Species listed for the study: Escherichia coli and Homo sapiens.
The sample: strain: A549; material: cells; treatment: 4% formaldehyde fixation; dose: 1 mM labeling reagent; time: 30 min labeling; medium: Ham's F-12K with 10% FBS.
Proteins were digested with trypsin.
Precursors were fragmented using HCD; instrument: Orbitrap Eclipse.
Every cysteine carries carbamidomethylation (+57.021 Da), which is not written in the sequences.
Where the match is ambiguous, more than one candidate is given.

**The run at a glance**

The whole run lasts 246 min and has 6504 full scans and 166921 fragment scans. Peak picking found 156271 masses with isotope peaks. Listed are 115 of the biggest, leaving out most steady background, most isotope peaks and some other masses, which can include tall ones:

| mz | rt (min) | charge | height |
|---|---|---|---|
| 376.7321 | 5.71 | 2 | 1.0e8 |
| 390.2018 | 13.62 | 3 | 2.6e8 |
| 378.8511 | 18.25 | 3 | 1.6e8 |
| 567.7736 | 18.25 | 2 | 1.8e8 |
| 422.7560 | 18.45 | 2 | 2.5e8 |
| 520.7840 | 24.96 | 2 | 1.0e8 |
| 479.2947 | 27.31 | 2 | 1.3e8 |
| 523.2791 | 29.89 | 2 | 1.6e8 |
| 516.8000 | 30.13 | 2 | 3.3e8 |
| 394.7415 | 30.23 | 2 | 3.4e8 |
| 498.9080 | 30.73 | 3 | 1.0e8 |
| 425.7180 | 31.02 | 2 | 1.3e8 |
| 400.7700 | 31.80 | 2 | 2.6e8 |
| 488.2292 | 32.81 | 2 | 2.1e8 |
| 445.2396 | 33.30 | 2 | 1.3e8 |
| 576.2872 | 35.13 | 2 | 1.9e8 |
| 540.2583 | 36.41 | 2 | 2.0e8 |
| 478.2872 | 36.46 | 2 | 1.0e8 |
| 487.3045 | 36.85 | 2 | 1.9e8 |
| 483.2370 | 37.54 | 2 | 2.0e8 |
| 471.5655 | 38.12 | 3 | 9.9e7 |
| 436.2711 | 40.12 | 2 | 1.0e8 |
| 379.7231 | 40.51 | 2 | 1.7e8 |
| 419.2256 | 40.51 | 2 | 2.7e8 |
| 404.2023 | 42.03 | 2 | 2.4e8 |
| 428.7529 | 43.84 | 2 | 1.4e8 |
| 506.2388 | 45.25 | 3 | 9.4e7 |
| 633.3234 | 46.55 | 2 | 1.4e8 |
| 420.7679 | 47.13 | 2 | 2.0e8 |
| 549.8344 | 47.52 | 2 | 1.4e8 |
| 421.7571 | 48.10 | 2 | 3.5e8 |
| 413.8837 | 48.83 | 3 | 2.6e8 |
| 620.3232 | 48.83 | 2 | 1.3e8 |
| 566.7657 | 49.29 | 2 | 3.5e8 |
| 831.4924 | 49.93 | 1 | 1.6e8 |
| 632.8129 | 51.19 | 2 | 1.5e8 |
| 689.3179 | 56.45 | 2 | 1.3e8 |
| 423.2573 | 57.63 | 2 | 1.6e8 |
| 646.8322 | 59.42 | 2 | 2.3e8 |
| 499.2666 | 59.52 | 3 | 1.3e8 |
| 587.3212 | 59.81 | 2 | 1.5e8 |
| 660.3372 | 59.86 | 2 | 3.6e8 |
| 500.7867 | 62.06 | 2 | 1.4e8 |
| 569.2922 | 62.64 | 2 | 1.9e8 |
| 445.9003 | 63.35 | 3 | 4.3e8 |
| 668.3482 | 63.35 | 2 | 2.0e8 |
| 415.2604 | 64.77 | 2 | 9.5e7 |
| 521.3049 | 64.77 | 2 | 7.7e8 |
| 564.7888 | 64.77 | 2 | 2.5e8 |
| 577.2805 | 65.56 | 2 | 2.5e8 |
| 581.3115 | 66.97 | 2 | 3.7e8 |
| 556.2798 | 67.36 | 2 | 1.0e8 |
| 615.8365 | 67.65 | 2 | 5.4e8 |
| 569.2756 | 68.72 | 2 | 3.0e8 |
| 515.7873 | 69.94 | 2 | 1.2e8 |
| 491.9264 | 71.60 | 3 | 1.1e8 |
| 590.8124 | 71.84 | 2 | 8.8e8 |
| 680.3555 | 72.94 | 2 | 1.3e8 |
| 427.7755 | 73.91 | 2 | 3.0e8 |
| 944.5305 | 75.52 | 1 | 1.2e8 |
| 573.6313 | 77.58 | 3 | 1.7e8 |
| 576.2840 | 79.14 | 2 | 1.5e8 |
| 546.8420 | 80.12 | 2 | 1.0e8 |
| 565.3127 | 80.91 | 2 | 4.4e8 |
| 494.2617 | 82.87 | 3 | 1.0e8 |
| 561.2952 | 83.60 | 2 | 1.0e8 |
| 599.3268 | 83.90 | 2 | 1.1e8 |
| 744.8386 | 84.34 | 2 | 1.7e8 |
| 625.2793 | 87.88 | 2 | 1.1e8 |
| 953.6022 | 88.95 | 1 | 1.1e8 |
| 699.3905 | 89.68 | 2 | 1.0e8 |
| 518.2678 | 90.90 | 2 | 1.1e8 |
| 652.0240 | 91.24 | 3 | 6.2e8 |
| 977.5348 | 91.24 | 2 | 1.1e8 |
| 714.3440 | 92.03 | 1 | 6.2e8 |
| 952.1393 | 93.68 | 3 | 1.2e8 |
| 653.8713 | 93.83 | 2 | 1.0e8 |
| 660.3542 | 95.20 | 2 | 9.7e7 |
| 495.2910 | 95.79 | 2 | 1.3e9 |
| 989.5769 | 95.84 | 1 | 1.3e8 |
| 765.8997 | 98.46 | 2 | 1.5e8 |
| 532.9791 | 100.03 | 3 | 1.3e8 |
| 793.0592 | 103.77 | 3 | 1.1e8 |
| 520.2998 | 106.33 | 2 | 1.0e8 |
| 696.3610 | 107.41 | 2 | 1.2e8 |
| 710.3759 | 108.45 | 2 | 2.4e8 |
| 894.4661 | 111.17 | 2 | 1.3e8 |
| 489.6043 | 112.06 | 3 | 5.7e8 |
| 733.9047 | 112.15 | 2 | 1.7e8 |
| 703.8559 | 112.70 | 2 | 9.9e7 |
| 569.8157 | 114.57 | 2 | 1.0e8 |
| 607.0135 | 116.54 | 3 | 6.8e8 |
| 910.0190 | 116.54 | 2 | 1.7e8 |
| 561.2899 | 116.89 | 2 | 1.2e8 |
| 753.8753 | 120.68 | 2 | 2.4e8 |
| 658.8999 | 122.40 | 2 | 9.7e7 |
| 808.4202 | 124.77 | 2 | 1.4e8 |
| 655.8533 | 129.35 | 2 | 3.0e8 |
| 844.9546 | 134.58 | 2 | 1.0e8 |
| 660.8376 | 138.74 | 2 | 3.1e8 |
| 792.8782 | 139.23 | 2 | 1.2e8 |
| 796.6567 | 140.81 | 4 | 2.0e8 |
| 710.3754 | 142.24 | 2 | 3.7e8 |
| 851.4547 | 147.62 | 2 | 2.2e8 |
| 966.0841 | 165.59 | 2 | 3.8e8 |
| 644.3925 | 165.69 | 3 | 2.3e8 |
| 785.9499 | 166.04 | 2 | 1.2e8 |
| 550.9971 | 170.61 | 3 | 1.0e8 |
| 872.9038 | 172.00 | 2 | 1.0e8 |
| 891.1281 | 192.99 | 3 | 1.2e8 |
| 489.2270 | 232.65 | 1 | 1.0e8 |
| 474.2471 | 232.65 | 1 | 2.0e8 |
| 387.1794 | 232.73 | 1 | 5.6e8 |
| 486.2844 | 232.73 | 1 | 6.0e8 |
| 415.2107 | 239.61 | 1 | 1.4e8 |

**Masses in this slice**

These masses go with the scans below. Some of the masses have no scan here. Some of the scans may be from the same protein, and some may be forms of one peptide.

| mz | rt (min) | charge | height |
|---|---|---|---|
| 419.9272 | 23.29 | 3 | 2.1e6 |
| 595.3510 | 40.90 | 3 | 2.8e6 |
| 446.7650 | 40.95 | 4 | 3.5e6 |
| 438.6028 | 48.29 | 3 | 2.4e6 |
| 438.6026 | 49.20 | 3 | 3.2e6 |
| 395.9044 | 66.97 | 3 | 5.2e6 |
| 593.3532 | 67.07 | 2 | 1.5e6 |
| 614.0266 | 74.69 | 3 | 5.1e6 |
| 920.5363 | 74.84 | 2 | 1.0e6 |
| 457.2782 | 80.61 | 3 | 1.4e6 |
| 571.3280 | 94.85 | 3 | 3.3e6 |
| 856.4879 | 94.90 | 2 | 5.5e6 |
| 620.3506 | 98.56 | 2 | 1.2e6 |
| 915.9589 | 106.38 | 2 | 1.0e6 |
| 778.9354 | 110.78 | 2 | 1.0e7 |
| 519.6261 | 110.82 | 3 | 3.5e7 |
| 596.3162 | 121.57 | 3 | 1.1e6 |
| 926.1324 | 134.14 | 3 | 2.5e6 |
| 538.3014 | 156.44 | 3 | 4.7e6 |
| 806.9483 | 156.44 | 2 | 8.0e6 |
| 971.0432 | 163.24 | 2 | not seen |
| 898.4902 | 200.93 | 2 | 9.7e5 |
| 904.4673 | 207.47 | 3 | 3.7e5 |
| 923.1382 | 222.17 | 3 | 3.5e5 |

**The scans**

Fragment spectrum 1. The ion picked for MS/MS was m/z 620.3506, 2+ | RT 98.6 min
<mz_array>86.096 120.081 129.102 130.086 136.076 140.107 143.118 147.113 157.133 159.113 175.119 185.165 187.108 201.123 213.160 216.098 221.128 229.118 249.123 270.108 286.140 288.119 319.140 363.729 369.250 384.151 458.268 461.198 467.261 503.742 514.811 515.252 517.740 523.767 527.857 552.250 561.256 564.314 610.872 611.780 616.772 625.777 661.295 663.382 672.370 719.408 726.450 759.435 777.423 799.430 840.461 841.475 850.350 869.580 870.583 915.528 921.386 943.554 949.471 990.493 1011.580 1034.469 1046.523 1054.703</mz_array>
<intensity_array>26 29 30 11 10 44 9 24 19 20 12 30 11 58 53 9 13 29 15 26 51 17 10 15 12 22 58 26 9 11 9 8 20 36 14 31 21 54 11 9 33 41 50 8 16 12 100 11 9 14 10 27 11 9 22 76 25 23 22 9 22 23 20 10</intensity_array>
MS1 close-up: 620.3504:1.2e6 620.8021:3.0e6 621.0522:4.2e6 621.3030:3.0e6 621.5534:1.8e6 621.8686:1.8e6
Likeliest peptide: DLGLDPGK(+56.03)QIK (good)
Source protein: DNA mismatch repair protein Msh2 (MSH2, P43246)
Annotated peaks:
* 147.113 = y1
* 726.450 = y6
* 363.729 = y6^2+
* 841.475 = y7
* 1011.580 = y9
* 229.118 = b2
* 286.140 = b3
* 129.102 = y1-H2O
* 130.086 = y1-NH3
* 201.123 = a2
* 270.108 = internal-DPG
* 467.261 = internal-PGK(+56.03)Q
* 86.096 = imm L/I

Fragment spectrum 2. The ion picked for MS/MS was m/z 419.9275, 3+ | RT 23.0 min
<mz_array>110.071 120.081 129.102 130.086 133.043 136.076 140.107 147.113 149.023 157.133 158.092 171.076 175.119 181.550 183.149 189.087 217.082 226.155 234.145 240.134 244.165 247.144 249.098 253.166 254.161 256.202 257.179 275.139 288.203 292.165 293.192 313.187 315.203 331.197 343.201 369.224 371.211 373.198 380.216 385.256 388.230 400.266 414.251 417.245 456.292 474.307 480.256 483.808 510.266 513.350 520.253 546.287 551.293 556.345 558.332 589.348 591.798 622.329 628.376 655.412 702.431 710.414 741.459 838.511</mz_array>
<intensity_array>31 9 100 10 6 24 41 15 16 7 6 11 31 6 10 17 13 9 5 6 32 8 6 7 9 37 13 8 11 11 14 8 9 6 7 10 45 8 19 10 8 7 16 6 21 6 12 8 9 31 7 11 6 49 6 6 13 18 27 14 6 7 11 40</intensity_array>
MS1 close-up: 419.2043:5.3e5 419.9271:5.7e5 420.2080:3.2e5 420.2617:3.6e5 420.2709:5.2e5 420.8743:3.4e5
Likeliest peptide: KYKPLDLRPK (firm)
Source protein: Large ribosomal subunit protein uL29 (RPL35, P42766)
Annotated peaks:
* 147.113 = y1
* 244.165 = y2
* 400.266 = y3
* 513.350 = y4
* 257.179 = y4^2+
* 628.376 = y5
* 741.459 = y6
* 838.511 = y7
* 483.808 = y8^2+
* 292.165 = b2
* 129.102 = y1-H2O
* 130.086 = y1-NH3
* 226.155 = y2-H2O
* 275.139 = b2-NH3
* 414.251 = p-NH3^3+
* 136.076 = imm Y

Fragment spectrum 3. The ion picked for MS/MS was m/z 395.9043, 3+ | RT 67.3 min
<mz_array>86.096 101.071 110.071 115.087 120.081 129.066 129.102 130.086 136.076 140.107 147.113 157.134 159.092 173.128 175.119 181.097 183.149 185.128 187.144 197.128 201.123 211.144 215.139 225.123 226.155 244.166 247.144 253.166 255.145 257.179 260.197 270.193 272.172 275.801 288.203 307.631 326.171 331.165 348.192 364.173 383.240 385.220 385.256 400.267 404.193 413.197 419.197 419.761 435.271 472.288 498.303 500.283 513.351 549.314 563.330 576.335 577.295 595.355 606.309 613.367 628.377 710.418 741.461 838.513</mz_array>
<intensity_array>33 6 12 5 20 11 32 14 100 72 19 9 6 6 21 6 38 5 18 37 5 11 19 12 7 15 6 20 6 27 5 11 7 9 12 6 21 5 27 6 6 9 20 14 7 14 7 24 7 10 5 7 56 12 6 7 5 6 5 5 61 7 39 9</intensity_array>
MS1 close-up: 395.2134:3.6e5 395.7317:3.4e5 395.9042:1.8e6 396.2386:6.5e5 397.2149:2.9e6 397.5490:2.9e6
Against scan 2, the neutral mass is about 72.07 Da lighter. The peaks in common include scan 2's y1, y2, y3, y4, y4^2+, y5, y6 and y7.
Likeliest peptide: YK(+56.03)PLDLRPK (good)
Source protein: Large ribosomal subunit protein uL29 (RPL35, P42766)
Annotated peaks:
* 147.113 = y1
* 244.166 = y2
* 400.267 = y3
* 513.351 = y4
* 257.179 = y4^2+
* 628.377 = y5
* 741.461 = y6
* 838.513 = y7
* 419.761 = y7^2+
* 348.192 = b2
* 129.102 = y1-H2O
* 130.086 = y1-NH3
* 226.155 = y2-H2O
* 383.240 = y3-NH3
* 331.165 = b2-NH3
* 183.149 = internal-PL-CO
* 211.144 = internal-PL
* 270.193 = internal-LR
* 326.171 = internal-PLD
* 385.220 = internal-DLR
* 498.303 = internal-LDLR
* 595.355 = internal-PLDLR
* 86.096 = imm L/I
* 136.076 = imm Y

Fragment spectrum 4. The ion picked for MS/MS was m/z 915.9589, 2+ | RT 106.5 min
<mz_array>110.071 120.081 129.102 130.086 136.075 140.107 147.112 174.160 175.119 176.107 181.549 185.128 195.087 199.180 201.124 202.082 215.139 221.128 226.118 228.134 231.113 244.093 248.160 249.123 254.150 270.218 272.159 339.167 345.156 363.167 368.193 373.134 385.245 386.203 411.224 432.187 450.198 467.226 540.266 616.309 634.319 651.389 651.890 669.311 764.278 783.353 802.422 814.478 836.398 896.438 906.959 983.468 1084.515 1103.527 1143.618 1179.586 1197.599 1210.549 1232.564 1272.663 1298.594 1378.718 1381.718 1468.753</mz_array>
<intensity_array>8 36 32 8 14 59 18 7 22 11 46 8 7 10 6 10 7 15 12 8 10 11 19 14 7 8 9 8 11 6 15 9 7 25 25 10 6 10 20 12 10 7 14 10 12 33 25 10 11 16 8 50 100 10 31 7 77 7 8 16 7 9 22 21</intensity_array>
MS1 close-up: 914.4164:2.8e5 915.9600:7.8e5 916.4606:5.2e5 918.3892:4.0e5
Likeliest peptide: FTNSK(+56.03)LTSLNEEYTK (good)
Source protein: DNA mismatch repair protein Msh2 (MSH2, P43246)
Annotated peaks:
* 147.112 = y1
* 248.160 = y2
* 411.224 = y3
* 540.266 = y4
* 669.311 = y5
* 783.353 = y6
* 896.438 = y7
* 983.468 = y8
* 1084.515 = y9
* 1197.599 = y10
* 1381.718 = y11
* 1468.753 = y12
* 249.123 = b2
* 363.167 = b3
* 450.198 = b4
* 634.319 = b5
* 129.102 = y1-H2O
* 130.086 = y1-NH3
* 1179.586 = y10-H2O
* 231.113 = b2-H2O
* 345.156 = b3-H2O
* 432.187 = b4-H2O
* 616.309 = b5-H2O
* 221.128 = a2
* 906.959 = p-H2O^2+
* 201.124 = internal-SL
* 202.082 = internal-NS
* 215.139 = internal-LT
* 228.134 = internal-LN
* 244.093 = internal-NE
* 254.150 = internal-SK(+56.03)-H2O
* 272.159 = internal-SK(+56.03)
* 368.193 = internal-NSK(+56.03)-H2O
* 373.134 = internal-NEE
* 385.245 = internal-SK(+56.03)L
* 386.203 = internal-NSK(+56.03)
* 120.081 = imm F
* 136.075 = imm Y

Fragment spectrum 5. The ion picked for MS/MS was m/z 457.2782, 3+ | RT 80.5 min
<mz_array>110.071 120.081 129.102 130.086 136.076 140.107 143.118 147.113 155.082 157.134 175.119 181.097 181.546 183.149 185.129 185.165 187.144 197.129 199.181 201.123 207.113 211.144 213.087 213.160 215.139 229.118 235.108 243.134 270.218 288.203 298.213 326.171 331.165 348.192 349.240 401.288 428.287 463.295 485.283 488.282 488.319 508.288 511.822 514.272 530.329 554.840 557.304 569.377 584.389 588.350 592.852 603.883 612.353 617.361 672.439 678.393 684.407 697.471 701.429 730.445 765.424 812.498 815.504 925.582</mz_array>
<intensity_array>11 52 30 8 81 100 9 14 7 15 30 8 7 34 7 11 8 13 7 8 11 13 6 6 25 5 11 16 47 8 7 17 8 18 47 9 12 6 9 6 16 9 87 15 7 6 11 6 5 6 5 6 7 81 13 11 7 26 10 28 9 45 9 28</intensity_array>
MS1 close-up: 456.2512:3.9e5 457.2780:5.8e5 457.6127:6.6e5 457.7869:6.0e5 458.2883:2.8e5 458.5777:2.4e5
Compared with scan 3, this peptide measures about 184.12 Da heavier. Recurring here: that scan's b2 and y1. Shifted by that mass, divided by the ion's charge: that scan's y2 to 428.287 (y3 here), y3 to 584.389 (y4 here), y4 to 697.471 (y5 here), y4^2+ to 349.240 (y5^2+ here), y5 to 812.498 (y6 here).
Likeliest peptide: YK(+56.03)PLDLRPK(+56.03)K (good)
Source protein: Large ribosomal subunit protein uL29 (RPL35, P42766)
Annotated peaks:
* 147.113 = y1
* 428.287 = y3
* 584.389 = y4
* 697.471 = y5
* 349.240 = y5^2+
* 812.498 = y6
* 925.582 = y7
* 463.295 = y7^2+
* 511.822 = y8^2+
* 603.883 = y9^2+
* 348.192 = b2
* 129.102 = y1-H2O
* 130.086 = y1-NH3
* 331.165 = b2-NH3
* 326.171 = internal-PLD
* 136.076 = imm Y

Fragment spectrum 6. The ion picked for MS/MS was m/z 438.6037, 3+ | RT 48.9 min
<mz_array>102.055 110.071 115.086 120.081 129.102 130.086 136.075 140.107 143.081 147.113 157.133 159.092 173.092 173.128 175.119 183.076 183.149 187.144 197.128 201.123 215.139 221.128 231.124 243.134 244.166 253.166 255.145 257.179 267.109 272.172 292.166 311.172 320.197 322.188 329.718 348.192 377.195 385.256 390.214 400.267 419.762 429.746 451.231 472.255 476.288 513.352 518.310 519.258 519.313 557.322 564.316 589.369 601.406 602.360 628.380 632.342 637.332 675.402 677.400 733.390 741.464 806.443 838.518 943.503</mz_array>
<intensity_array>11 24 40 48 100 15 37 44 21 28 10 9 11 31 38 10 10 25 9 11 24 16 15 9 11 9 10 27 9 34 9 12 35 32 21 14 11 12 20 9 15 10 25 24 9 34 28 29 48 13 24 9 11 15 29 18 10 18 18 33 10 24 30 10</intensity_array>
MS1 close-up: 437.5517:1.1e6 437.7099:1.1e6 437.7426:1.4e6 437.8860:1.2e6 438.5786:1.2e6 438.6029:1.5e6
Relative to scan 2, this peptide measures about 56.03 Da heavier. Shared peaks include that scan's y1, y2, y3, y4, y4^2+, y5, y6 and y7. Shifted by that mass: that scan's b2 to 348.192.
Likeliest peptide: K(+56.03)YKPLDLRPK (fair) / KYK(+56.03)PLDLRPK (speculative)
Localization is not certain.
Source protein: Large ribosomal subunit protein uL29 (RPL35, P42766)
Annotated peaks under the best match:
* 147.113 = y1
* 244.166 = y2
* 400.267 = y3
* 513.352 = y4
* 257.179 = y4^2+
* 628.380 = y5
* 741.464 = y6
* 838.518 = y7
* 419.762 = y7^2+
* 348.192 = b2
* 476.288 = b3
* 129.102 = y1-H2O
* 130.086 = y1-NH3
* 157.133 = a1
* 320.197 = a2
* 136.075 = imm Y

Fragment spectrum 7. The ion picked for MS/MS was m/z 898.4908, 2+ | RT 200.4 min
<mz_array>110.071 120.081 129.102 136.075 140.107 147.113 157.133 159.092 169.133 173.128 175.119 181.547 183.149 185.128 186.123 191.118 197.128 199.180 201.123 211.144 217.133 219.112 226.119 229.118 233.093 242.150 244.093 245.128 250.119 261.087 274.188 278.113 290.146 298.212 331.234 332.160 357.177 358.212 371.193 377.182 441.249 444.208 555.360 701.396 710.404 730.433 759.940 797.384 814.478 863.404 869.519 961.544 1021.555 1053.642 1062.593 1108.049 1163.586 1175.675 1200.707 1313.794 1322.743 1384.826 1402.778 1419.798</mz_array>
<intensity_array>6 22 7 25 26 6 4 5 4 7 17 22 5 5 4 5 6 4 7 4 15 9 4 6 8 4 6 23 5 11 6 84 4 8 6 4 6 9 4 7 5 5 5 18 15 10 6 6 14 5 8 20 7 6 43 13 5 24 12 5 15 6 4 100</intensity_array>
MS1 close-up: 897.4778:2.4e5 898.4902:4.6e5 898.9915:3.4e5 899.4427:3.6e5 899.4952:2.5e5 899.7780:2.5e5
Likeliest peptide: YNVPFLTFINK(+56.03)LDR (good)
Source protein: Elongation factor G, mitochondrial (GFM1, Q96RP9)
Annotated peaks:
* 175.119 = y1
* 290.146 = y2
* 701.396 = y5
* 814.478 = y6
* 961.544 = y7
* 1062.593 = y8
* 1175.675 = y9
* 1322.743 = y10
* 1419.798 = y11
* 710.404 = y11^2+
* 759.940 = y12^2+
* 278.113 = b2
* 377.182 = b3
* 1402.778 = y11-NH3
* 261.087 = b2-NH3
* 250.119 = a2
* 169.133 = internal-VP-CO
* 197.128 = internal-VP
* 201.123 = internal-LD-CO
* 217.133 = internal-PF-CO
* 229.118 = internal-LD
* 245.128 = internal-PF
* 298.212 = internal-K(+56.03)L
* 358.212 = internal-PFL
* 120.081 = imm F
* 136.075 = imm Y

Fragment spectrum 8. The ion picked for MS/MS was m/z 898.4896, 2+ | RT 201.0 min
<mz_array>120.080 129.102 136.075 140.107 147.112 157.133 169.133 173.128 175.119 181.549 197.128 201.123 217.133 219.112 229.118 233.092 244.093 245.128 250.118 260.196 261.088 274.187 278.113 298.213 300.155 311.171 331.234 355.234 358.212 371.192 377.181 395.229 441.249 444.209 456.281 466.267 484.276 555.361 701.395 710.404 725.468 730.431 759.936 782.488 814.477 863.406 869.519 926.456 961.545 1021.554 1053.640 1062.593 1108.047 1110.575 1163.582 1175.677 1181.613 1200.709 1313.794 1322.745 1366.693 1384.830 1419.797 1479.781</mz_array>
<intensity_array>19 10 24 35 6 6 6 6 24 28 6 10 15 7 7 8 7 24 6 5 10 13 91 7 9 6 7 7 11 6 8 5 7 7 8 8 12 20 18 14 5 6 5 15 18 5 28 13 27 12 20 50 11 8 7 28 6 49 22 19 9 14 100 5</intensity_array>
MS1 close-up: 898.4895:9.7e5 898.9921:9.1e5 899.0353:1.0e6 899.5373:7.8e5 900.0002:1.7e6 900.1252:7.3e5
Same precursor as scan 7. Recurring here: that scan's y6, y7, y8, y9, y10, y11, y11^2+ and y12^2+.
Likeliest peptide: YNVPFLTFINK(+56.03)LDR (good)
Source protein: Elongation factor G, mitochondrial (GFM1, Q96RP9)
Annotated peaks:
* 175.119 = y1
* 701.395 = y5
* 814.477 = y6
* 961.545 = y7
* 1062.593 = y8
* 1175.677 = y9
* 1322.745 = y10
* 1419.797 = y11
* 710.404 = y11^2+
* 759.936 = y12^2+
* 278.113 = b2
* 377.181 = b3
* 261.088 = b2-NH3
* 250.118 = a2
* 169.133 = internal-VP-CO
* 197.128 = internal-VP
* 201.123 = internal-LD-CO
* 217.133 = internal-PF-CO
* 229.118 = internal-LD
* 245.128 = internal-PF
* 298.213 = internal-K(+56.03)L
* 311.171 = internal-NVP
* 358.212 = internal-PFL
* 120.080 = imm F
* 136.075 = imm Y

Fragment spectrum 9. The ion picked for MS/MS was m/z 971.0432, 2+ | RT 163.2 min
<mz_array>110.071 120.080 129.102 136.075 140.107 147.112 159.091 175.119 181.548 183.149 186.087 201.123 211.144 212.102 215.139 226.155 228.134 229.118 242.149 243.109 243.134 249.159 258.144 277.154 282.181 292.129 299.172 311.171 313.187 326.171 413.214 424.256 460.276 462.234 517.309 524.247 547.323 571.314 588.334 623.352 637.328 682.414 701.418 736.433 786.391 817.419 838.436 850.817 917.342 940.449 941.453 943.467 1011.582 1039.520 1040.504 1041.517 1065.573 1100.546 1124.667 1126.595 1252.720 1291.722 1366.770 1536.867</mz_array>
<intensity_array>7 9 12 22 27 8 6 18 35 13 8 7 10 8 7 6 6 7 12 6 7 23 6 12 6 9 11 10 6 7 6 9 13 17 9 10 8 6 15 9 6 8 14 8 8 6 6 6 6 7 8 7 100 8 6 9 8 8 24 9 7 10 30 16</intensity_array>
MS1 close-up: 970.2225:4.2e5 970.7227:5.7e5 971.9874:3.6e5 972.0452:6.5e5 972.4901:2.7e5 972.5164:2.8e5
Likeliest peptide: LYQGINQLPNVIQALEK (firm)
Source protein: DNA mismatch repair protein Msh2 (MSH2, P43246)
Annotated peaks:
* 147.112 = y1
* 460.276 = y4
* 588.334 = y5
* 701.418 = y6
* 1011.582 = y9
* 1124.667 = y10
* 1252.720 = y11
* 1366.770 = y12
* 1536.867 = y14
* 277.154 = b2
* 462.234 = b4
* 817.419 = b7
* 129.102 = y1-H2O
* 258.144 = y2-H2O
* 571.314 = y5-NH3
* 249.159 = a2
* 183.149 = internal-LP-CO
* 186.087 = internal-QG
* 211.144 = internal-LP
* 212.102 = internal-PN
* 215.139 = internal-LE-CO
* 228.134 = internal-IN
* 242.149 = internal-QL
* 243.109 = internal-NQ
* 243.134 = internal-LE
* 292.129 = internal-YQ
* 299.172 = internal-QGI
* 311.171 = internal-PNV
* 313.187 = internal-IQA
* 413.214 = internal-QGIN
* 424.256 = internal-LPNV
* 623.352 = internal-PNVIQA
* 136.075 = imm Y

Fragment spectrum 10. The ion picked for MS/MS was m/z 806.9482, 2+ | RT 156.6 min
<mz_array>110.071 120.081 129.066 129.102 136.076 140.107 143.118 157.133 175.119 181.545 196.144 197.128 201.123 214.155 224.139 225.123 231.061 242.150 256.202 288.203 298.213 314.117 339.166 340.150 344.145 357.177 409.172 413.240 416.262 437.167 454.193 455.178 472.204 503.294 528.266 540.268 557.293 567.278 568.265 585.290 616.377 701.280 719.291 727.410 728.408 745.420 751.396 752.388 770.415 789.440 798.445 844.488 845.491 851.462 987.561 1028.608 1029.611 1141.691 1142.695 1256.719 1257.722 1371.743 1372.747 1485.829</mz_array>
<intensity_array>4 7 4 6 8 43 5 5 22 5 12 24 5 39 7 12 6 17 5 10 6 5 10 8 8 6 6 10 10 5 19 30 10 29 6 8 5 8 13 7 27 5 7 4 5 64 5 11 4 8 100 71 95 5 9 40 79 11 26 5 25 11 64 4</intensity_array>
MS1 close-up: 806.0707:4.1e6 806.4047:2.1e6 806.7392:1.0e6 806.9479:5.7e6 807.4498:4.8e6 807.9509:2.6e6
Likeliest peptide: QLDDLK(+56.03)VELSQLR (good)
Source protein: Large ribosomal subunit protein uL29 (RPL35, P42766)
Annotated peaks:
* 175.119 = y1
* 288.203 = y2
* 416.262 = y3
* 503.294 = y4
* 616.377 = y5
* 745.420 = y6
* 844.488 = y7
* 1028.608 = y8
* 1141.691 = y9
* 1256.719 = y10
* 1371.743 = y11
* 242.150 = b2
* 357.177 = b3
* 472.204 = b4
* 585.290 = b5
* 727.410 = y6-H2O
* 224.139 = b2-H2O
* 225.123 = b2-NH3
* 339.166 = b3-H2O
* 340.150 = b3-NH3
* 454.193 = b4-H2O
* 455.178 = b4-NH3
* 567.278 = b5-H2O
* 568.265 = b5-NH3
* 751.396 = b6-H2O
* 752.388 = b6-NH3
* 214.155 = a2
* 557.293 = a5
* 201.123 = internal-LS
* 231.061 = internal-DD
* 298.213 = internal-LK(+56.03)
* 344.145 = internal-LDD
* 413.240 = internal-DLK(+56.03)
* 528.266 = internal-DDLK(+56.03)

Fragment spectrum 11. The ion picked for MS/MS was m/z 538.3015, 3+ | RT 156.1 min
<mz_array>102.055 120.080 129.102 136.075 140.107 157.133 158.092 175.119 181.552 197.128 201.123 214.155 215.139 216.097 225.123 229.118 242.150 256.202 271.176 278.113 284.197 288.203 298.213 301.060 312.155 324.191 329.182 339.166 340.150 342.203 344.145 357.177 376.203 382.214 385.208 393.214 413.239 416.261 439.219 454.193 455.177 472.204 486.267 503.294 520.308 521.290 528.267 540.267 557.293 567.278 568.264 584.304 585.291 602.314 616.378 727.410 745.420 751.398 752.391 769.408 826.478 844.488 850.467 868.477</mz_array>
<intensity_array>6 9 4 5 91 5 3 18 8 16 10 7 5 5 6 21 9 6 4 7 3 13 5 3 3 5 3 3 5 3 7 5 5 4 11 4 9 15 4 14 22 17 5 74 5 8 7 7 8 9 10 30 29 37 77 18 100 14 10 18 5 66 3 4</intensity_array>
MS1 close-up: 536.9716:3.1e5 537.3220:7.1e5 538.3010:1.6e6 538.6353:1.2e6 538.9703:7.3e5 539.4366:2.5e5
The same neutral mass as scan 10, at another charge. Shared peaks include scan 10's b5, y1, y2, y3, y4, y5, y6 and y7.
Likeliest peptide: QLDDLK(+56.03)VELSQLR (good)
Source protein: Large ribosomal subunit protein uL29 (RPL35, P42766)
Annotated peaks:
* 175.119 = y1
* 288.203 = y2
* 416.261 = y3
* 503.294 = y4
* 616.378 = y5
* 745.420 = y6
* 844.488 = y7
* 242.150 = b2
* 357.177 = b3
* 472.204 = b4
* 585.291 = b5
* 769.408 = b6
* 385.208 = b6^2+
* 868.477 = b7
* 158.092 = y1-NH3
* 271.176 = y2-NH3
* 486.267 = y4-NH3
* 727.410 = y6-H2O
* 826.478 = y7-H2O
* 225.123 = b2-NH3
* 339.166 = b3-H2O
* 340.150 = b3-NH3
* 454.193 = b4-H2O
* 455.177 = b4-NH3
* 567.278 = b5-H2O
* 568.264 = b5-NH3
* 751.398 = b6-H2O
* 376.203 = b6-H2O^2+
* 850.467 = b7-H2O
* 214.155 = a2
* 329.182 = a3
* 557.293 = a5
* 201.123 = internal-LS
* 216.097 = internal-SQ
* 229.118 = internal-LD
* 256.202 = internal-K(+56.03)V-CO
* 284.197 = internal-K(+56.03)V
* 298.213 = internal-LK(+56.03)
* 324.191 = internal-VEL-H2O
* 342.203 = internal-VEL
* 344.145 = internal-LDD
* 413.239 = internal-DLK(+56.03)
* 528.267 = internal-DDLK(+56.03)
* 102.055 = imm E

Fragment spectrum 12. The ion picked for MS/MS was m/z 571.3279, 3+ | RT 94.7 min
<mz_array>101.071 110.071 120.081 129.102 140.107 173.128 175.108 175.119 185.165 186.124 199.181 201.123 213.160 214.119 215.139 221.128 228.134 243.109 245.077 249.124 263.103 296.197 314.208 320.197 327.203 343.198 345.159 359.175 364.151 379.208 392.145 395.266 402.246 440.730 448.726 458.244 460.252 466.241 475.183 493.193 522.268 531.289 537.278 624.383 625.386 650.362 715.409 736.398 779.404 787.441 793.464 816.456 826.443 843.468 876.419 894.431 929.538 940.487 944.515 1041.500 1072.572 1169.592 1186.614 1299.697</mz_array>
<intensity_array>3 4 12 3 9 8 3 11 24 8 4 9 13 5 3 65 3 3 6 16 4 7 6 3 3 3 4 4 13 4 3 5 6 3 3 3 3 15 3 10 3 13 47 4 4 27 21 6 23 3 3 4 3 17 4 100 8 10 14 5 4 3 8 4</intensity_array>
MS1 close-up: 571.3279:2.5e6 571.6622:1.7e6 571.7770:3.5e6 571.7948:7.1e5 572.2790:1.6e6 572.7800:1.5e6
Likeliest peptide: VLTVINQTQK(+56.03)ENLR (good)
Source protein: Large ribosomal subunit protein uL29 (RPL35, P42766)
Annotated peaks:
* 175.119 = y1
* 402.246 = y3
* 531.289 = y4
* 715.409 = y5
* 843.468 = y6
* 944.515 = y7
* 1072.572 = y8
* 1186.614 = y9
* 1299.697 = y10
* 213.160 = b2
* 314.208 = b3
* 826.443 = y6-NH3
* 1169.592 = y9-NH3
* 296.197 = b3-H2O
* 395.266 = b4-H2O
* 185.165 = a2
* 327.203 = internal-VIN
* 101.071 = imm Q

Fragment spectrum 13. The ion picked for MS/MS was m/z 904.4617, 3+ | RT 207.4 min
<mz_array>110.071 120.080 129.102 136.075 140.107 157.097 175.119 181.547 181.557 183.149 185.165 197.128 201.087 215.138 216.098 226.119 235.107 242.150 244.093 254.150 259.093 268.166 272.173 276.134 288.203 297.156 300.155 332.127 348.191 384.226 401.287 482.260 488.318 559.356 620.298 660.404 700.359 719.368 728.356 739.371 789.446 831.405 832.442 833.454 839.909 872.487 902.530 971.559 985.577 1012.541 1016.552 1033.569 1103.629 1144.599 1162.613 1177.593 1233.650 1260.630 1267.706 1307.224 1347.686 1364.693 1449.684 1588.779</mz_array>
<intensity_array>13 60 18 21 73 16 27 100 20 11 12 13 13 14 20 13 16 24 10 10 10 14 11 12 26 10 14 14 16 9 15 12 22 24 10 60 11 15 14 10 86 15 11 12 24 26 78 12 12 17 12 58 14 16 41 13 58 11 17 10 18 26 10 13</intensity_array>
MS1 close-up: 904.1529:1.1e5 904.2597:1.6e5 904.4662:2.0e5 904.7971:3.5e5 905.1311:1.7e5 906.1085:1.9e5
Likeliest peptide: VGAGDSQLKGVSTFMAEMLETASILR (firm)
Source protein: DNA mismatch repair protein Msh2 (MSH2, P43246)
Annotated peaks:
* 175.119 = y1
* 288.203 = y2
* 401.287 = y3
* 488.318 = y4
* 559.356 = y5
* 660.404 = y6
* 789.446 = y7
* 902.530 = y8
* 1033.569 = y9
* 1162.613 = y10
* 1233.650 = y11
* 1364.693 = y12
* 157.097 = b2
* 728.356 = b8
* 1012.541 = b11
* 1347.686 = b14
* 839.909 = b17^2+
* 1016.552 = y9-NH3
* 1144.599 = y10-H2O
* 1260.630 = b25-NH3^2+
* 129.102 = a2
* 700.359 = a8
* 201.087 = internal-AE
* 216.098 = internal-SQ
* 242.150 = internal-QL
* 244.093 = internal-AGD
* 332.127 = internal-MAE
* 120.080 = imm F

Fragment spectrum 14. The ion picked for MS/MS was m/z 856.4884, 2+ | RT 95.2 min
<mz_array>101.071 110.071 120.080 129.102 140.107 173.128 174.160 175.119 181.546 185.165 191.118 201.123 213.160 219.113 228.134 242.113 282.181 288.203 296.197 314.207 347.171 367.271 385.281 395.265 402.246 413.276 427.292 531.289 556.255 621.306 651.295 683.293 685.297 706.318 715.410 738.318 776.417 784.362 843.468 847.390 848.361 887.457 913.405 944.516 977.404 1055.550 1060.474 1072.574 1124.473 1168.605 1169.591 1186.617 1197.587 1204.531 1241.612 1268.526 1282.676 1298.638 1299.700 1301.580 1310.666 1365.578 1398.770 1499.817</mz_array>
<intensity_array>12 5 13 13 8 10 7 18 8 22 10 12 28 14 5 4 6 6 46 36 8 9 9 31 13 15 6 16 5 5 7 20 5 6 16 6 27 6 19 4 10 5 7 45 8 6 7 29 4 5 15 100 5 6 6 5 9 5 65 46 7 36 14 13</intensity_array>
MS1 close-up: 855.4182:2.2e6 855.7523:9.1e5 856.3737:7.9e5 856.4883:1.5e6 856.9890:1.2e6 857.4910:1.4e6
The same neutral mass as scan 12, in a different charge state. Recurring here: scan 12's y3, y4, y5, y6, y7, y8, y9 and y10.
Likeliest peptide: VLTVINQTQK(+56.03)ENLR (good)
Source protein: Large ribosomal subunit protein uL29 (RPL35, P42766)
Annotated peaks:
* 175.119 = y1
* 288.203 = y2
* 402.246 = y3
* 531.289 = y4
* 715.410 = y5
* 843.468 = y6
* 944.516 = y7
* 1072.574 = y8
* 1186.617 = y9
* 1299.700 = y10
* 1398.770 = y11
* 1499.817 = y12
* 213.160 = b2
* 314.207 = b3
* 413.276 = b4
* 1055.550 = y8-NH3
* 1168.605 = y9-H2O
* 1169.591 = y9-NH3
* 1282.676 = y10-NH3
* 296.197 = b3-H2O
* 395.265 = b4-H2O
* 185.165 = a2
* 385.281 = a4
* 173.128 = internal-TV-CO
* 201.123 = internal-TV
* 228.134 = internal-IN
* 427.292 = internal-LTVI
* 101.071 = imm Q

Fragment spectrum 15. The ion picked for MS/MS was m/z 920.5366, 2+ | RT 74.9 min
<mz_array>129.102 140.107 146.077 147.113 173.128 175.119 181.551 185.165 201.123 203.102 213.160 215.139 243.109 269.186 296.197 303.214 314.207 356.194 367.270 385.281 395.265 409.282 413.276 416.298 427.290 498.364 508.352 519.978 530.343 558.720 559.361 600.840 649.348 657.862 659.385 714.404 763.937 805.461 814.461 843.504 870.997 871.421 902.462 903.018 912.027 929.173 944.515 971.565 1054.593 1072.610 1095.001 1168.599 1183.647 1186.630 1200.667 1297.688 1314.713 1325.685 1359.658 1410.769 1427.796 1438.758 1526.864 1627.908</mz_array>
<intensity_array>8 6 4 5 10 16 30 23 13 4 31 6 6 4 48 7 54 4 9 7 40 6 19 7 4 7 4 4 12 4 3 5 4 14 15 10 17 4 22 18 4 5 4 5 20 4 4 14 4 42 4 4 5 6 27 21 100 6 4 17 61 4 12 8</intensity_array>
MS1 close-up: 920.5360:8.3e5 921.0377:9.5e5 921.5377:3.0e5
Against scan 14, this peptide measures about 128.10 Da heavier. The peaks in common include scan 14's b2, b3 and b4. Moved by the same mass: that scan's y1 to 303.214 (y2 here), y2 to 416.298 (y3 here), y3 to 530.343 (y4 here), y4 to 659.385 (y5 here), y5 to 843.504 (y6 here).
Likeliest peptide: VLTVINQTQK(+56.03)ENLRK (good)
Source protein: Large ribosomal subunit protein uL29 (RPL35, P42766)
Annotated peaks:
* 147.113 = y1
* 303.214 = y2
* 416.298 = y3
* 530.343 = y4
* 659.385 = y5
* 843.504 = y6
* 971.565 = y7
* 1072.610 = y8
* 1200.667 = y9
* 600.840 = y9^2+
* 1314.713 = y10
* 657.862 = y10^2+
* 1427.796 = y11
* 714.404 = y11^2+
* 1526.864 = y12
* 763.937 = y12^2+
* 1627.908 = y13
* 814.461 = y13^2+
* 870.997 = y14^2+
* 213.160 = b2
* 314.207 = b3
* 413.276 = b4
* 129.102 = y1-H2O
* 1054.593 = y8-H2O
* 1183.647 = y9-NH3
* 1297.688 = y10-NH3
* 649.348 = y10-NH3^2+
* 1410.769 = y11-NH3
* 805.461 = y13-H2O^2+
* 296.197 = b3-H2O
* 395.265 = b4-H2O
* 508.352 = b5-H2O
* 185.165 = a2
* 385.281 = a4
* 912.027 = p-NH3^2+
* 173.128 = internal-TV-CO
* 201.123 = internal-TV
* 215.139 = internal-LT
* 243.109 = internal-NQ
* 356.194 = internal-INQ
* 427.290 = internal-LTVI

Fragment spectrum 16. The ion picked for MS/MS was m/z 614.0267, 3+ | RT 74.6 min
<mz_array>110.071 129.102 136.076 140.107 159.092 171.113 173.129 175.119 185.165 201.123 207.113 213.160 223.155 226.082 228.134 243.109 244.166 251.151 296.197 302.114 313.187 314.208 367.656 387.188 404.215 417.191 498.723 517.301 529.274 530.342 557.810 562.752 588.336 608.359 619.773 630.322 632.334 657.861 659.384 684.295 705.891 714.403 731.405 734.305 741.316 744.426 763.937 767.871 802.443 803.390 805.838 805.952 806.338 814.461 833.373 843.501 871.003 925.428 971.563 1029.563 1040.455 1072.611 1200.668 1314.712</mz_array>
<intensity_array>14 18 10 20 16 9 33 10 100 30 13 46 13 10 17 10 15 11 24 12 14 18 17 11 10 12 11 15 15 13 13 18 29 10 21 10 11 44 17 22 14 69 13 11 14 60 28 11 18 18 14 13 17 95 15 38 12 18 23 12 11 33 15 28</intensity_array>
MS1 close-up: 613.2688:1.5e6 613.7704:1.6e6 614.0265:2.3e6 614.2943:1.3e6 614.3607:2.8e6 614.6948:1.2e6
The same neutral mass as scan 15, at another charge and at about the same time. The peaks in common include that scan's y8, y9, y10, y10^2+, y11^2+, y12^2+, y13^2+ and y14^2+.
Likeliest peptide: VLTVINQTQK(+56.03)ENLRK (good)
Source protein: Large ribosomal subunit protein uL29 (RPL35, P42766)
Annotated peaks:
* 530.342 = y4
* 659.384 = y5
* 843.501 = y6
* 971.563 = y7
* 1072.611 = y8
* 1200.668 = y9
* 1314.712 = y10
* 657.861 = y10^2+
* 714.403 = y11^2+
* 763.937 = y12^2+
* 814.461 = y13^2+
* 871.003 = y14^2+
* 213.160 = b2
* 314.208 = b3
* 129.102 = y1-H2O
* 705.891 = y11-NH3^2+
* 805.952 = y13-NH3^2+
* 296.197 = b3-H2O
* 185.165 = a2
* 173.129 = internal-TV-CO
* 201.123 = internal-TV
* 228.134 = internal-IN
* 243.109 = internal-NQ
* 313.187 = internal-QK(+56.03)

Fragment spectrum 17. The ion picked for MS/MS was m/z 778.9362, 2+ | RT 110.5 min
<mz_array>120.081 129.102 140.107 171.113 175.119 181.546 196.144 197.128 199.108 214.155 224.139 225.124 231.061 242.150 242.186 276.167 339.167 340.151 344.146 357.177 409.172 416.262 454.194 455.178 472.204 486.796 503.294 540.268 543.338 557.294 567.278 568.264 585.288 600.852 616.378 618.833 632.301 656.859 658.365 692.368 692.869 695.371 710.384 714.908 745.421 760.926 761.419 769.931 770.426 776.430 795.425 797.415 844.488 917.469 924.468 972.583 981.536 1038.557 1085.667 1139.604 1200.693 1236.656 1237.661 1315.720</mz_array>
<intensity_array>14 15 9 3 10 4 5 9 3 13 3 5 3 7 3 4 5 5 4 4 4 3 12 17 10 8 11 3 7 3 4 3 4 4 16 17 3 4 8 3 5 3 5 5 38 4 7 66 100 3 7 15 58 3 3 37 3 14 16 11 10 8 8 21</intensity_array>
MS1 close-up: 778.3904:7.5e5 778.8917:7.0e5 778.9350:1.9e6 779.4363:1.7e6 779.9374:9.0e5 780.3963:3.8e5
Compared with scan 10, the neutral mass is about 56.02 Da lighter. The peaks in common include that scan's b4, b5, y1, y3, y4, y5, y6 and y7. Moved by the same mass: scan 10's y8 to 972.583, y9 to 1085.667, y10 to 1200.693, y11 to 1315.720.
Likeliest peptide: QLDDLKVELSQLR (firm)
Source protein: Large ribosomal subunit protein uL29 (RPL35, P42766)
Annotated peaks:
* 175.119 = y1
* 416.262 = y3
* 503.294 = y4
* 616.378 = y5
* 745.421 = y6
* 844.488 = y7
* 972.583 = y8
* 486.796 = y8^2+
* 1085.667 = y9
* 543.338 = y9^2+
* 1200.693 = y10
* 600.852 = y10^2+
* 1315.720 = y11
* 658.365 = y11^2+
* 714.908 = y12^2+
* 242.150 = b2
* 357.177 = b3
* 472.204 = b4
* 585.288 = b5
* 224.139 = b2-H2O
* 225.124 = b2-NH3
* 339.167 = b3-H2O
* 340.151 = b3-NH3
* 454.194 = b4-H2O
* 455.178 = b4-NH3
* 567.278 = b5-H2O
* 568.264 = b5-NH3
* 695.371 = b6-H2O
* 795.425 = b7-NH3
* 924.468 = b8-NH3
* 214.155 = a2
* 557.294 = a5
* 769.931 = p-H2O^2+
* 770.426 = p-NH3^2+
* 231.061 = internal-DD
* 242.186 = internal-LK
* 344.146 = internal-LDD

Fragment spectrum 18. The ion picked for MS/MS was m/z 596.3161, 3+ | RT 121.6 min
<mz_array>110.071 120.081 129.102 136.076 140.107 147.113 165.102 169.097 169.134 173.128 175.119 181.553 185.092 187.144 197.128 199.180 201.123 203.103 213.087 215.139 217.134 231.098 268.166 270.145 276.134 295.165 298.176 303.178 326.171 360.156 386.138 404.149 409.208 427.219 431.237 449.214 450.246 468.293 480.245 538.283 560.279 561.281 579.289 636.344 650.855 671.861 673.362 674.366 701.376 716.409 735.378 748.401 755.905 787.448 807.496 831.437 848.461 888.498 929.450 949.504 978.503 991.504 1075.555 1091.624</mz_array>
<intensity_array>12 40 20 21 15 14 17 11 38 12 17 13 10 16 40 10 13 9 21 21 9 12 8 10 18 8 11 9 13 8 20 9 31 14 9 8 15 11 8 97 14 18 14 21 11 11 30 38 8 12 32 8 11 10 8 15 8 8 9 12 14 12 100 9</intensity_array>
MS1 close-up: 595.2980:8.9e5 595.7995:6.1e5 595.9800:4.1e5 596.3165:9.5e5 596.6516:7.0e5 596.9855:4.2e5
Likeliest peptide: ETITAPVPFDFTHK(+56.03)K (good)
Source protein: Elongation factor G, mitochondrial (GFM1, Q96RP9)
Annotated peaks:
* 147.113 = y1
* 468.293 = y3
* 716.409 = y5
* 831.437 = y6
* 978.503 = y7
* 1075.555 = y8
* 538.283 = y8^2+
* 636.344 = y10^2+
* 671.861 = y11^2+
* 231.098 = b2
* 129.102 = y1-H2O
* 213.087 = b2-H2O
* 326.171 = b3-H2O
* 427.219 = b4-H2O
* 203.103 = a2
* 268.166 = internal-APV
* 270.145 = internal-TAP
* 360.156 = internal-PFD
* 110.071 = imm H
* 120.081 = imm F

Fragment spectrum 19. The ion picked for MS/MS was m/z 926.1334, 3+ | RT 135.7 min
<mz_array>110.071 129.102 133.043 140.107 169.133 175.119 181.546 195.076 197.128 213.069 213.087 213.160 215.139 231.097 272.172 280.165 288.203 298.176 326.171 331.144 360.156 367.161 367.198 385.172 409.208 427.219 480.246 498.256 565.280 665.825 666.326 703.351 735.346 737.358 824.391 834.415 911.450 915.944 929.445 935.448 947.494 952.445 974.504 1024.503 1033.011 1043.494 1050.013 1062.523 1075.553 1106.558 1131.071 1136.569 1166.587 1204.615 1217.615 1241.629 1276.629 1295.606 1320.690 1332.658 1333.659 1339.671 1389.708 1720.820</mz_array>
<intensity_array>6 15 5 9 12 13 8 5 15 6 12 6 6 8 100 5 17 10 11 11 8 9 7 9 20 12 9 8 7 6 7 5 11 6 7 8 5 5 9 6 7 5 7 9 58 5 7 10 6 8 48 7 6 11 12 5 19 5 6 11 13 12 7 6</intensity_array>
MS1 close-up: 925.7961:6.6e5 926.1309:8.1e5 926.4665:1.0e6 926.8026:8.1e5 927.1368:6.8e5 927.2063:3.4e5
Likeliest peptide: ETITAPVPFDFTHK(+56.03)K(+56.03)QSGGAGQYGK (tentative)
Source protein: Elongation factor G, mitochondrial (GFM1, Q96RP9), if the peptide is right
Annotated peaks:
* 367.198 = y3
* 737.358 = y8
* 824.391 = y9
* 952.445 = y10
* 1136.569 = y11
* 1320.690 = y12
* 1033.011 = y18^2+
* 1131.071 = y20^2+
* 1166.587 = y21^2+
* 231.097 = b2
* 129.102 = y1-H2O
* 1024.503 = y18-NH3^2+
* 213.087 = b2-H2O
* 326.171 = b3-H2O
* 427.219 = b4-H2O
* 498.256 = b5-H2O
* 360.156 = internal-PFD
* 110.071 = imm H

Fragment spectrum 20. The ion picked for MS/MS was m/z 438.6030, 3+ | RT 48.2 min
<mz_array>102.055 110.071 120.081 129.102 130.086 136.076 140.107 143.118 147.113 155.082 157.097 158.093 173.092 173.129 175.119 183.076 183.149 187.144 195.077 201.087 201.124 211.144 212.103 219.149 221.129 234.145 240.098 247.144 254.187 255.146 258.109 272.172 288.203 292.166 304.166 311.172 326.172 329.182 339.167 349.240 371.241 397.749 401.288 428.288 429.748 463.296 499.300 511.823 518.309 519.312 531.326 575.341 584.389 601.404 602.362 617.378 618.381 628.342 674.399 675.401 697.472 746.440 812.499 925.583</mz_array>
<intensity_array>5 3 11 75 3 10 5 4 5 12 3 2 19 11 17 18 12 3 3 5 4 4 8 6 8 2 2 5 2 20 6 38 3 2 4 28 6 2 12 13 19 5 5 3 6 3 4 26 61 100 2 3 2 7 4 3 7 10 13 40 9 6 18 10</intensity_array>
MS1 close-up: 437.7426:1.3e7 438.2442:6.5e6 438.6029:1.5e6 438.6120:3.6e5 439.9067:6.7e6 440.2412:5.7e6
Likeliest peptide: YKPLDLRPK(+56.03)K (tentative)
Source protein: Large ribosomal subunit protein uL29 (RPL35, P42766), if the peptide is right
Annotated peaks:
* 147.113 = y1
* 428.288 = y3
* 584.389 = y4
* 697.472 = y5
* 349.240 = y5^2+
* 812.499 = y6
* 925.583 = y7
* 463.296 = y7^2+
* 511.823 = y8^2+
* 292.166 = b2
* 129.102 = y1-H2O
* 130.086 = y1-NH3
* 397.749 = y6-H2O^2+
* 575.341 = b9-H2O^2+
* 136.076 = imm Y

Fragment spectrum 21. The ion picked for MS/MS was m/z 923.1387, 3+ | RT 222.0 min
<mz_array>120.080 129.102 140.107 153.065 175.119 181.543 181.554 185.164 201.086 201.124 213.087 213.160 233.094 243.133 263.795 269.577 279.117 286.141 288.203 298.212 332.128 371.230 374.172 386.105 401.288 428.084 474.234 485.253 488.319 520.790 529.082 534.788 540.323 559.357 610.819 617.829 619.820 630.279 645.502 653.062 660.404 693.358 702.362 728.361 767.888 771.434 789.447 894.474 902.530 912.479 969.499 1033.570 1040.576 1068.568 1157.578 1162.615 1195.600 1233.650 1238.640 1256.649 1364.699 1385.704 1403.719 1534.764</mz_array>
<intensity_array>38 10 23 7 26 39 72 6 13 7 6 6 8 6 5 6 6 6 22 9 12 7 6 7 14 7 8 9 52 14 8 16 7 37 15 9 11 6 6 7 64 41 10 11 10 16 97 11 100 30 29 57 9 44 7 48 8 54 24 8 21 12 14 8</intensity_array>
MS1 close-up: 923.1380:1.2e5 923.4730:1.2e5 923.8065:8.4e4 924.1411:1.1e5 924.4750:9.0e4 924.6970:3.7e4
Relative to scan 13, the neutral mass is about 56.03 Da heavier. The peaks in common include that scan's y5, y6, y7, y8, y9, y10, y11 and y12. Moved by the same mass: scan 13's b11 to 1068.568, b14 to 1403.719.
Likeliest peptide: VGAGDSQLK(+56.03)GVSTFMAEMLETASILR (fair)
Source protein: DNA mismatch repair protein Msh2 (MSH2, P43246), if the peptide is right
Annotated peaks:
* 175.119 = y1
* 288.203 = y2
* 401.288 = y3
* 488.319 = y4
* 559.357 = y5
* 660.404 = y6
* 789.447 = y7
* 902.530 = y8
* 1033.570 = y9
* 1162.615 = y10
* 1233.650 = y11
* 1364.699 = y12
* 728.361 = b8
* 912.479 = b9
* 969.499 = b10
* 485.253 = b10^2+
* 1068.568 = b11
* 534.788 = b11^2+
* 1256.649 = b13
* 1403.719 = b14
* 702.362 = b14^2+
* 1534.764 = b15
* 767.888 = b15^2+
* 771.434 = y7-H2O
* 894.474 = b9-H2O
* 1238.640 = b13-H2O
* 619.820 = b13-H2O^2+
* 1385.704 = b14-H2O
* 693.358 = b14-H2O^2+
* 129.102 = a2
* 1040.576 = a11
* 201.086 = internal-AE
* 201.124 = internal-SI
* 243.133 = internal-LE
* 279.117 = internal-FM
* 298.212 = internal-LK(+56.03)
* 332.128 = internal-MAE
* 374.172 = internal-EML
* 120.080 = imm F

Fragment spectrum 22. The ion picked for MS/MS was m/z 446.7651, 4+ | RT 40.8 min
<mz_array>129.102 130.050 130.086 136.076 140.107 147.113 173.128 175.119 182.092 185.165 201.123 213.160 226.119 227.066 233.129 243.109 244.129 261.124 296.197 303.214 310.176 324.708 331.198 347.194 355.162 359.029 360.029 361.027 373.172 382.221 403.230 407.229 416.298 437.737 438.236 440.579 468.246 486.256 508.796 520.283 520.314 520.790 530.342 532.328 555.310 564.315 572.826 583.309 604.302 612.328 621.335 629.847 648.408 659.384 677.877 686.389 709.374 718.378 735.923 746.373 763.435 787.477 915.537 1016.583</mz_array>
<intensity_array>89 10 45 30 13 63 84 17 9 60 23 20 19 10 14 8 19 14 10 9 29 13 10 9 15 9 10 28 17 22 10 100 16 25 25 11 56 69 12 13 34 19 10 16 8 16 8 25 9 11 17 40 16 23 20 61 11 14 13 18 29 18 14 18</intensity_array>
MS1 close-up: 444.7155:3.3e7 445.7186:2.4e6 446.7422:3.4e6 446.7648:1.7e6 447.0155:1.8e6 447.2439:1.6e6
Against scan 16, this peptide measures about 56.03 Da lighter. The peaks in common include that scan's b2, y4 and y5. Shifted by that mass, divided by the ion's charge: scan 16's y6 to 787.477, y7 to 915.537, y8 to 1016.583, y10^2+ to 629.847, y11^2+ to 686.389.
Likeliest peptide: VLTVINQTQKENLRK (firm)
Source protein: Large ribosomal subunit protein uL29 (RPL35, P42766)
Annotated peaks:
* 147.113 = y1
* 303.214 = y2
* 416.298 = y3
* 530.342 = y4
* 659.384 = y5
* 787.477 = y6
* 915.537 = y7
* 1016.583 = y8
* 508.796 = y8^2+
* 572.826 = y9^2+
* 382.221 = y9^3+
* 629.847 = y10^2+
* 686.389 = y11^2+
* 735.923 = y12^2+
* 213.160 = b2
* 129.102 = y1-H2O
* 130.086 = y1-NH3
* 564.315 = y9-NH3^2+
* 621.335 = y10-NH3^2+
* 677.877 = y11-NH3^2+
* 296.197 = b3-H2O
* 185.165 = a2

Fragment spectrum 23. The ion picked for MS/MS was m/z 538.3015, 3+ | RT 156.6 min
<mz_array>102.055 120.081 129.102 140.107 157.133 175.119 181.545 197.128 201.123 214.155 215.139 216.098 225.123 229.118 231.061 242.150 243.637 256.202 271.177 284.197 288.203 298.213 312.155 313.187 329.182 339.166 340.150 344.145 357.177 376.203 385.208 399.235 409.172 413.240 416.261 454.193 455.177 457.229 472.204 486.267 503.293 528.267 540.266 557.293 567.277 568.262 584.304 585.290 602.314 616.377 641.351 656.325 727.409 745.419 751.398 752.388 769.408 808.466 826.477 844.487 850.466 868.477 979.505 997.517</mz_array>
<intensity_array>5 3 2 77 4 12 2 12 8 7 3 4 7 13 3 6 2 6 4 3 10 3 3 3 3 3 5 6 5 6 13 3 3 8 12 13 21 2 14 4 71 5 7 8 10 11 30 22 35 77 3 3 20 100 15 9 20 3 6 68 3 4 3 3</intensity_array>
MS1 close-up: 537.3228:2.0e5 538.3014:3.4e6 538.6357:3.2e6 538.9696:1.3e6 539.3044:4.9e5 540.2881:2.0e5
Same precursor as scan 11. Recurring here: scan 11's b7, y1, y2, y3, y4, y5, y6 and y7.
Likeliest peptide: QLDDLK(+56.03)VELSQLR (good)
Source protein: Large ribosomal subunit protein uL29 (RPL35, P42766)
Annotated peaks:
* 175.119 = y1
* 288.203 = y2
* 416.261 = y3
* 503.293 = y4
* 616.377 = y5
* 745.419 = y6
* 844.487 = y7
* 242.150 = b2
* 357.177 = b3
* 472.204 = b4
* 585.290 = b5
* 769.408 = b6
* 385.208 = b6^2+
* 868.477 = b7
* 997.517 = b8
* 271.177 = y2-NH3
* 399.235 = y3-NH3
* 486.267 = y4-NH3
* 243.637 = y4-NH3^2+
* 727.409 = y6-H2O
* 826.477 = y7-H2O
* 225.123 = b2-NH3
* 339.166 = b3-H2O
* 340.150 = b3-NH3
* 454.193 = b4-H2O
* 455.177 = b4-NH3
* 567.277 = b5-H2O
* 568.262 = b5-NH3
* 751.398 = b6-H2O
* 752.388 = b6-NH3
* 376.203 = b6-H2O^2+
* 850.466 = b7-H2O
* 979.505 = b8-H2O
* 214.155 = a2
* 329.182 = a3
* 557.293 = a5
* 201.123 = internal-LS
* 216.098 = internal-SQ
* 229.118 = internal-LD
* 231.061 = internal-DD
* 256.202 = internal-K(+56.03)V-CO
* 284.197 = internal-K(+56.03)V
* 298.213 = internal-LK(+56.03)
* 344.145 = internal-LDD
* 413.240 = internal-DLK(+56.03)
* 457.229 = internal-LDDL
* 528.267 = internal-DDLK(+56.03)
* 102.055 = imm E

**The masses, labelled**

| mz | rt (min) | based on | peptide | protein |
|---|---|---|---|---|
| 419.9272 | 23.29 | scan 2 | KYKPLDLRPK | RPL35 |
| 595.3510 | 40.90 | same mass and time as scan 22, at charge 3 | VLTVINQTQKENLRK | RPL35 |
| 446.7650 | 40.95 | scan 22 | VLTVINQTQKENLRK | RPL35 |
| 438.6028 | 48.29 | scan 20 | YKPLDLRPK(+56.03)K (only a guess) | RPL35, if the peptide is right |
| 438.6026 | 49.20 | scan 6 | K(+56.03)YKPLDLRPK (site uncertain) | RPL35 |
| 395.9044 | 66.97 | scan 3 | YK(+56.03)PLDLRPK | RPL35 |
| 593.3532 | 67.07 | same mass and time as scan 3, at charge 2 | YK(+56.03)PLDLRPK | RPL35 |
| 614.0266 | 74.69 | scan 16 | VLTVINQTQK(+56.03)ENLRK | RPL35 |
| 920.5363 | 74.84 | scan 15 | VLTVINQTQK(+56.03)ENLRK | RPL35 |
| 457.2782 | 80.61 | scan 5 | YK(+56.03)PLDLRPK(+56.03)K | RPL35 |
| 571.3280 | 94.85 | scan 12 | VLTVINQTQK(+56.03)ENLR | RPL35 |
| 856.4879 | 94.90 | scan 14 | VLTVINQTQK(+56.03)ENLR | RPL35 |
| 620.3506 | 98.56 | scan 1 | DLGLDPGK(+56.03)QIK | MSH2 |
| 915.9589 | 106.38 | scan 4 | FTNSK(+56.03)LTSLNEEYTK | MSH2 |
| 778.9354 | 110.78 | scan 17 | QLDDLKVELSQLR | RPL35 |
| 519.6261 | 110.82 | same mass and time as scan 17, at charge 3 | QLDDLKVELSQLR | RPL35 |
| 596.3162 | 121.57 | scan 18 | ETITAPVPFDFTHK(+56.03)K | GFM1 |
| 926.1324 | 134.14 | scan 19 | ETITAPVPFDFTHK(+56.03)K(+56.03)QSGGAGQYGK (only a guess) | GFM1, if the peptide is right |
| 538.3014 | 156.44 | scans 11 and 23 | QLDDLK(+56.03)VELSQLR | RPL35 |
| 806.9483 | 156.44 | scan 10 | QLDDLK(+56.03)VELSQLR | RPL35 |
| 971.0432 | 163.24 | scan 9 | LYQGINQLPNVIQALEK | MSH2 |
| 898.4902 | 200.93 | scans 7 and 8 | YNVPFLTFINK(+56.03)LDR | GFM1 |
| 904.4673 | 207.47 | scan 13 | VGAGDSQLKGVSTFMAEMLETASILR | MSH2 |
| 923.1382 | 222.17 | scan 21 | VGAGDSQLK(+56.03)GVSTFMAEMLETASILR (uncertain) | MSH2, if the peptide is right |

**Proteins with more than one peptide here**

- Scans 1, 4, 9 and 13: 4 peptides of DNA mismatch repair protein Msh2 (MSH2, P43246). These scans cover residues 407-423, 502-512, 551-565 and 712-737 of its 934 residues. Scan 21 may belong here too.
- Scans 2, 3, 5, 6, 10, 11, 12, 14, 15, 16, 17, 22 and 23: 6 peptides of Large ribosomal subunit protein uL29 (RPL35, P42766). These scans cover residues 20-32, 57-71 and 77-87 of its 123 residues. Scan 20 may belong here too.
- Scans 7, 8 and 18: 2 peptides of Elongation factor G, mitochondrial (GFM1, Q96RP9). These scans cover residues 165-178 and 527-541 of its 751 residues. Scan 19 may belong here too.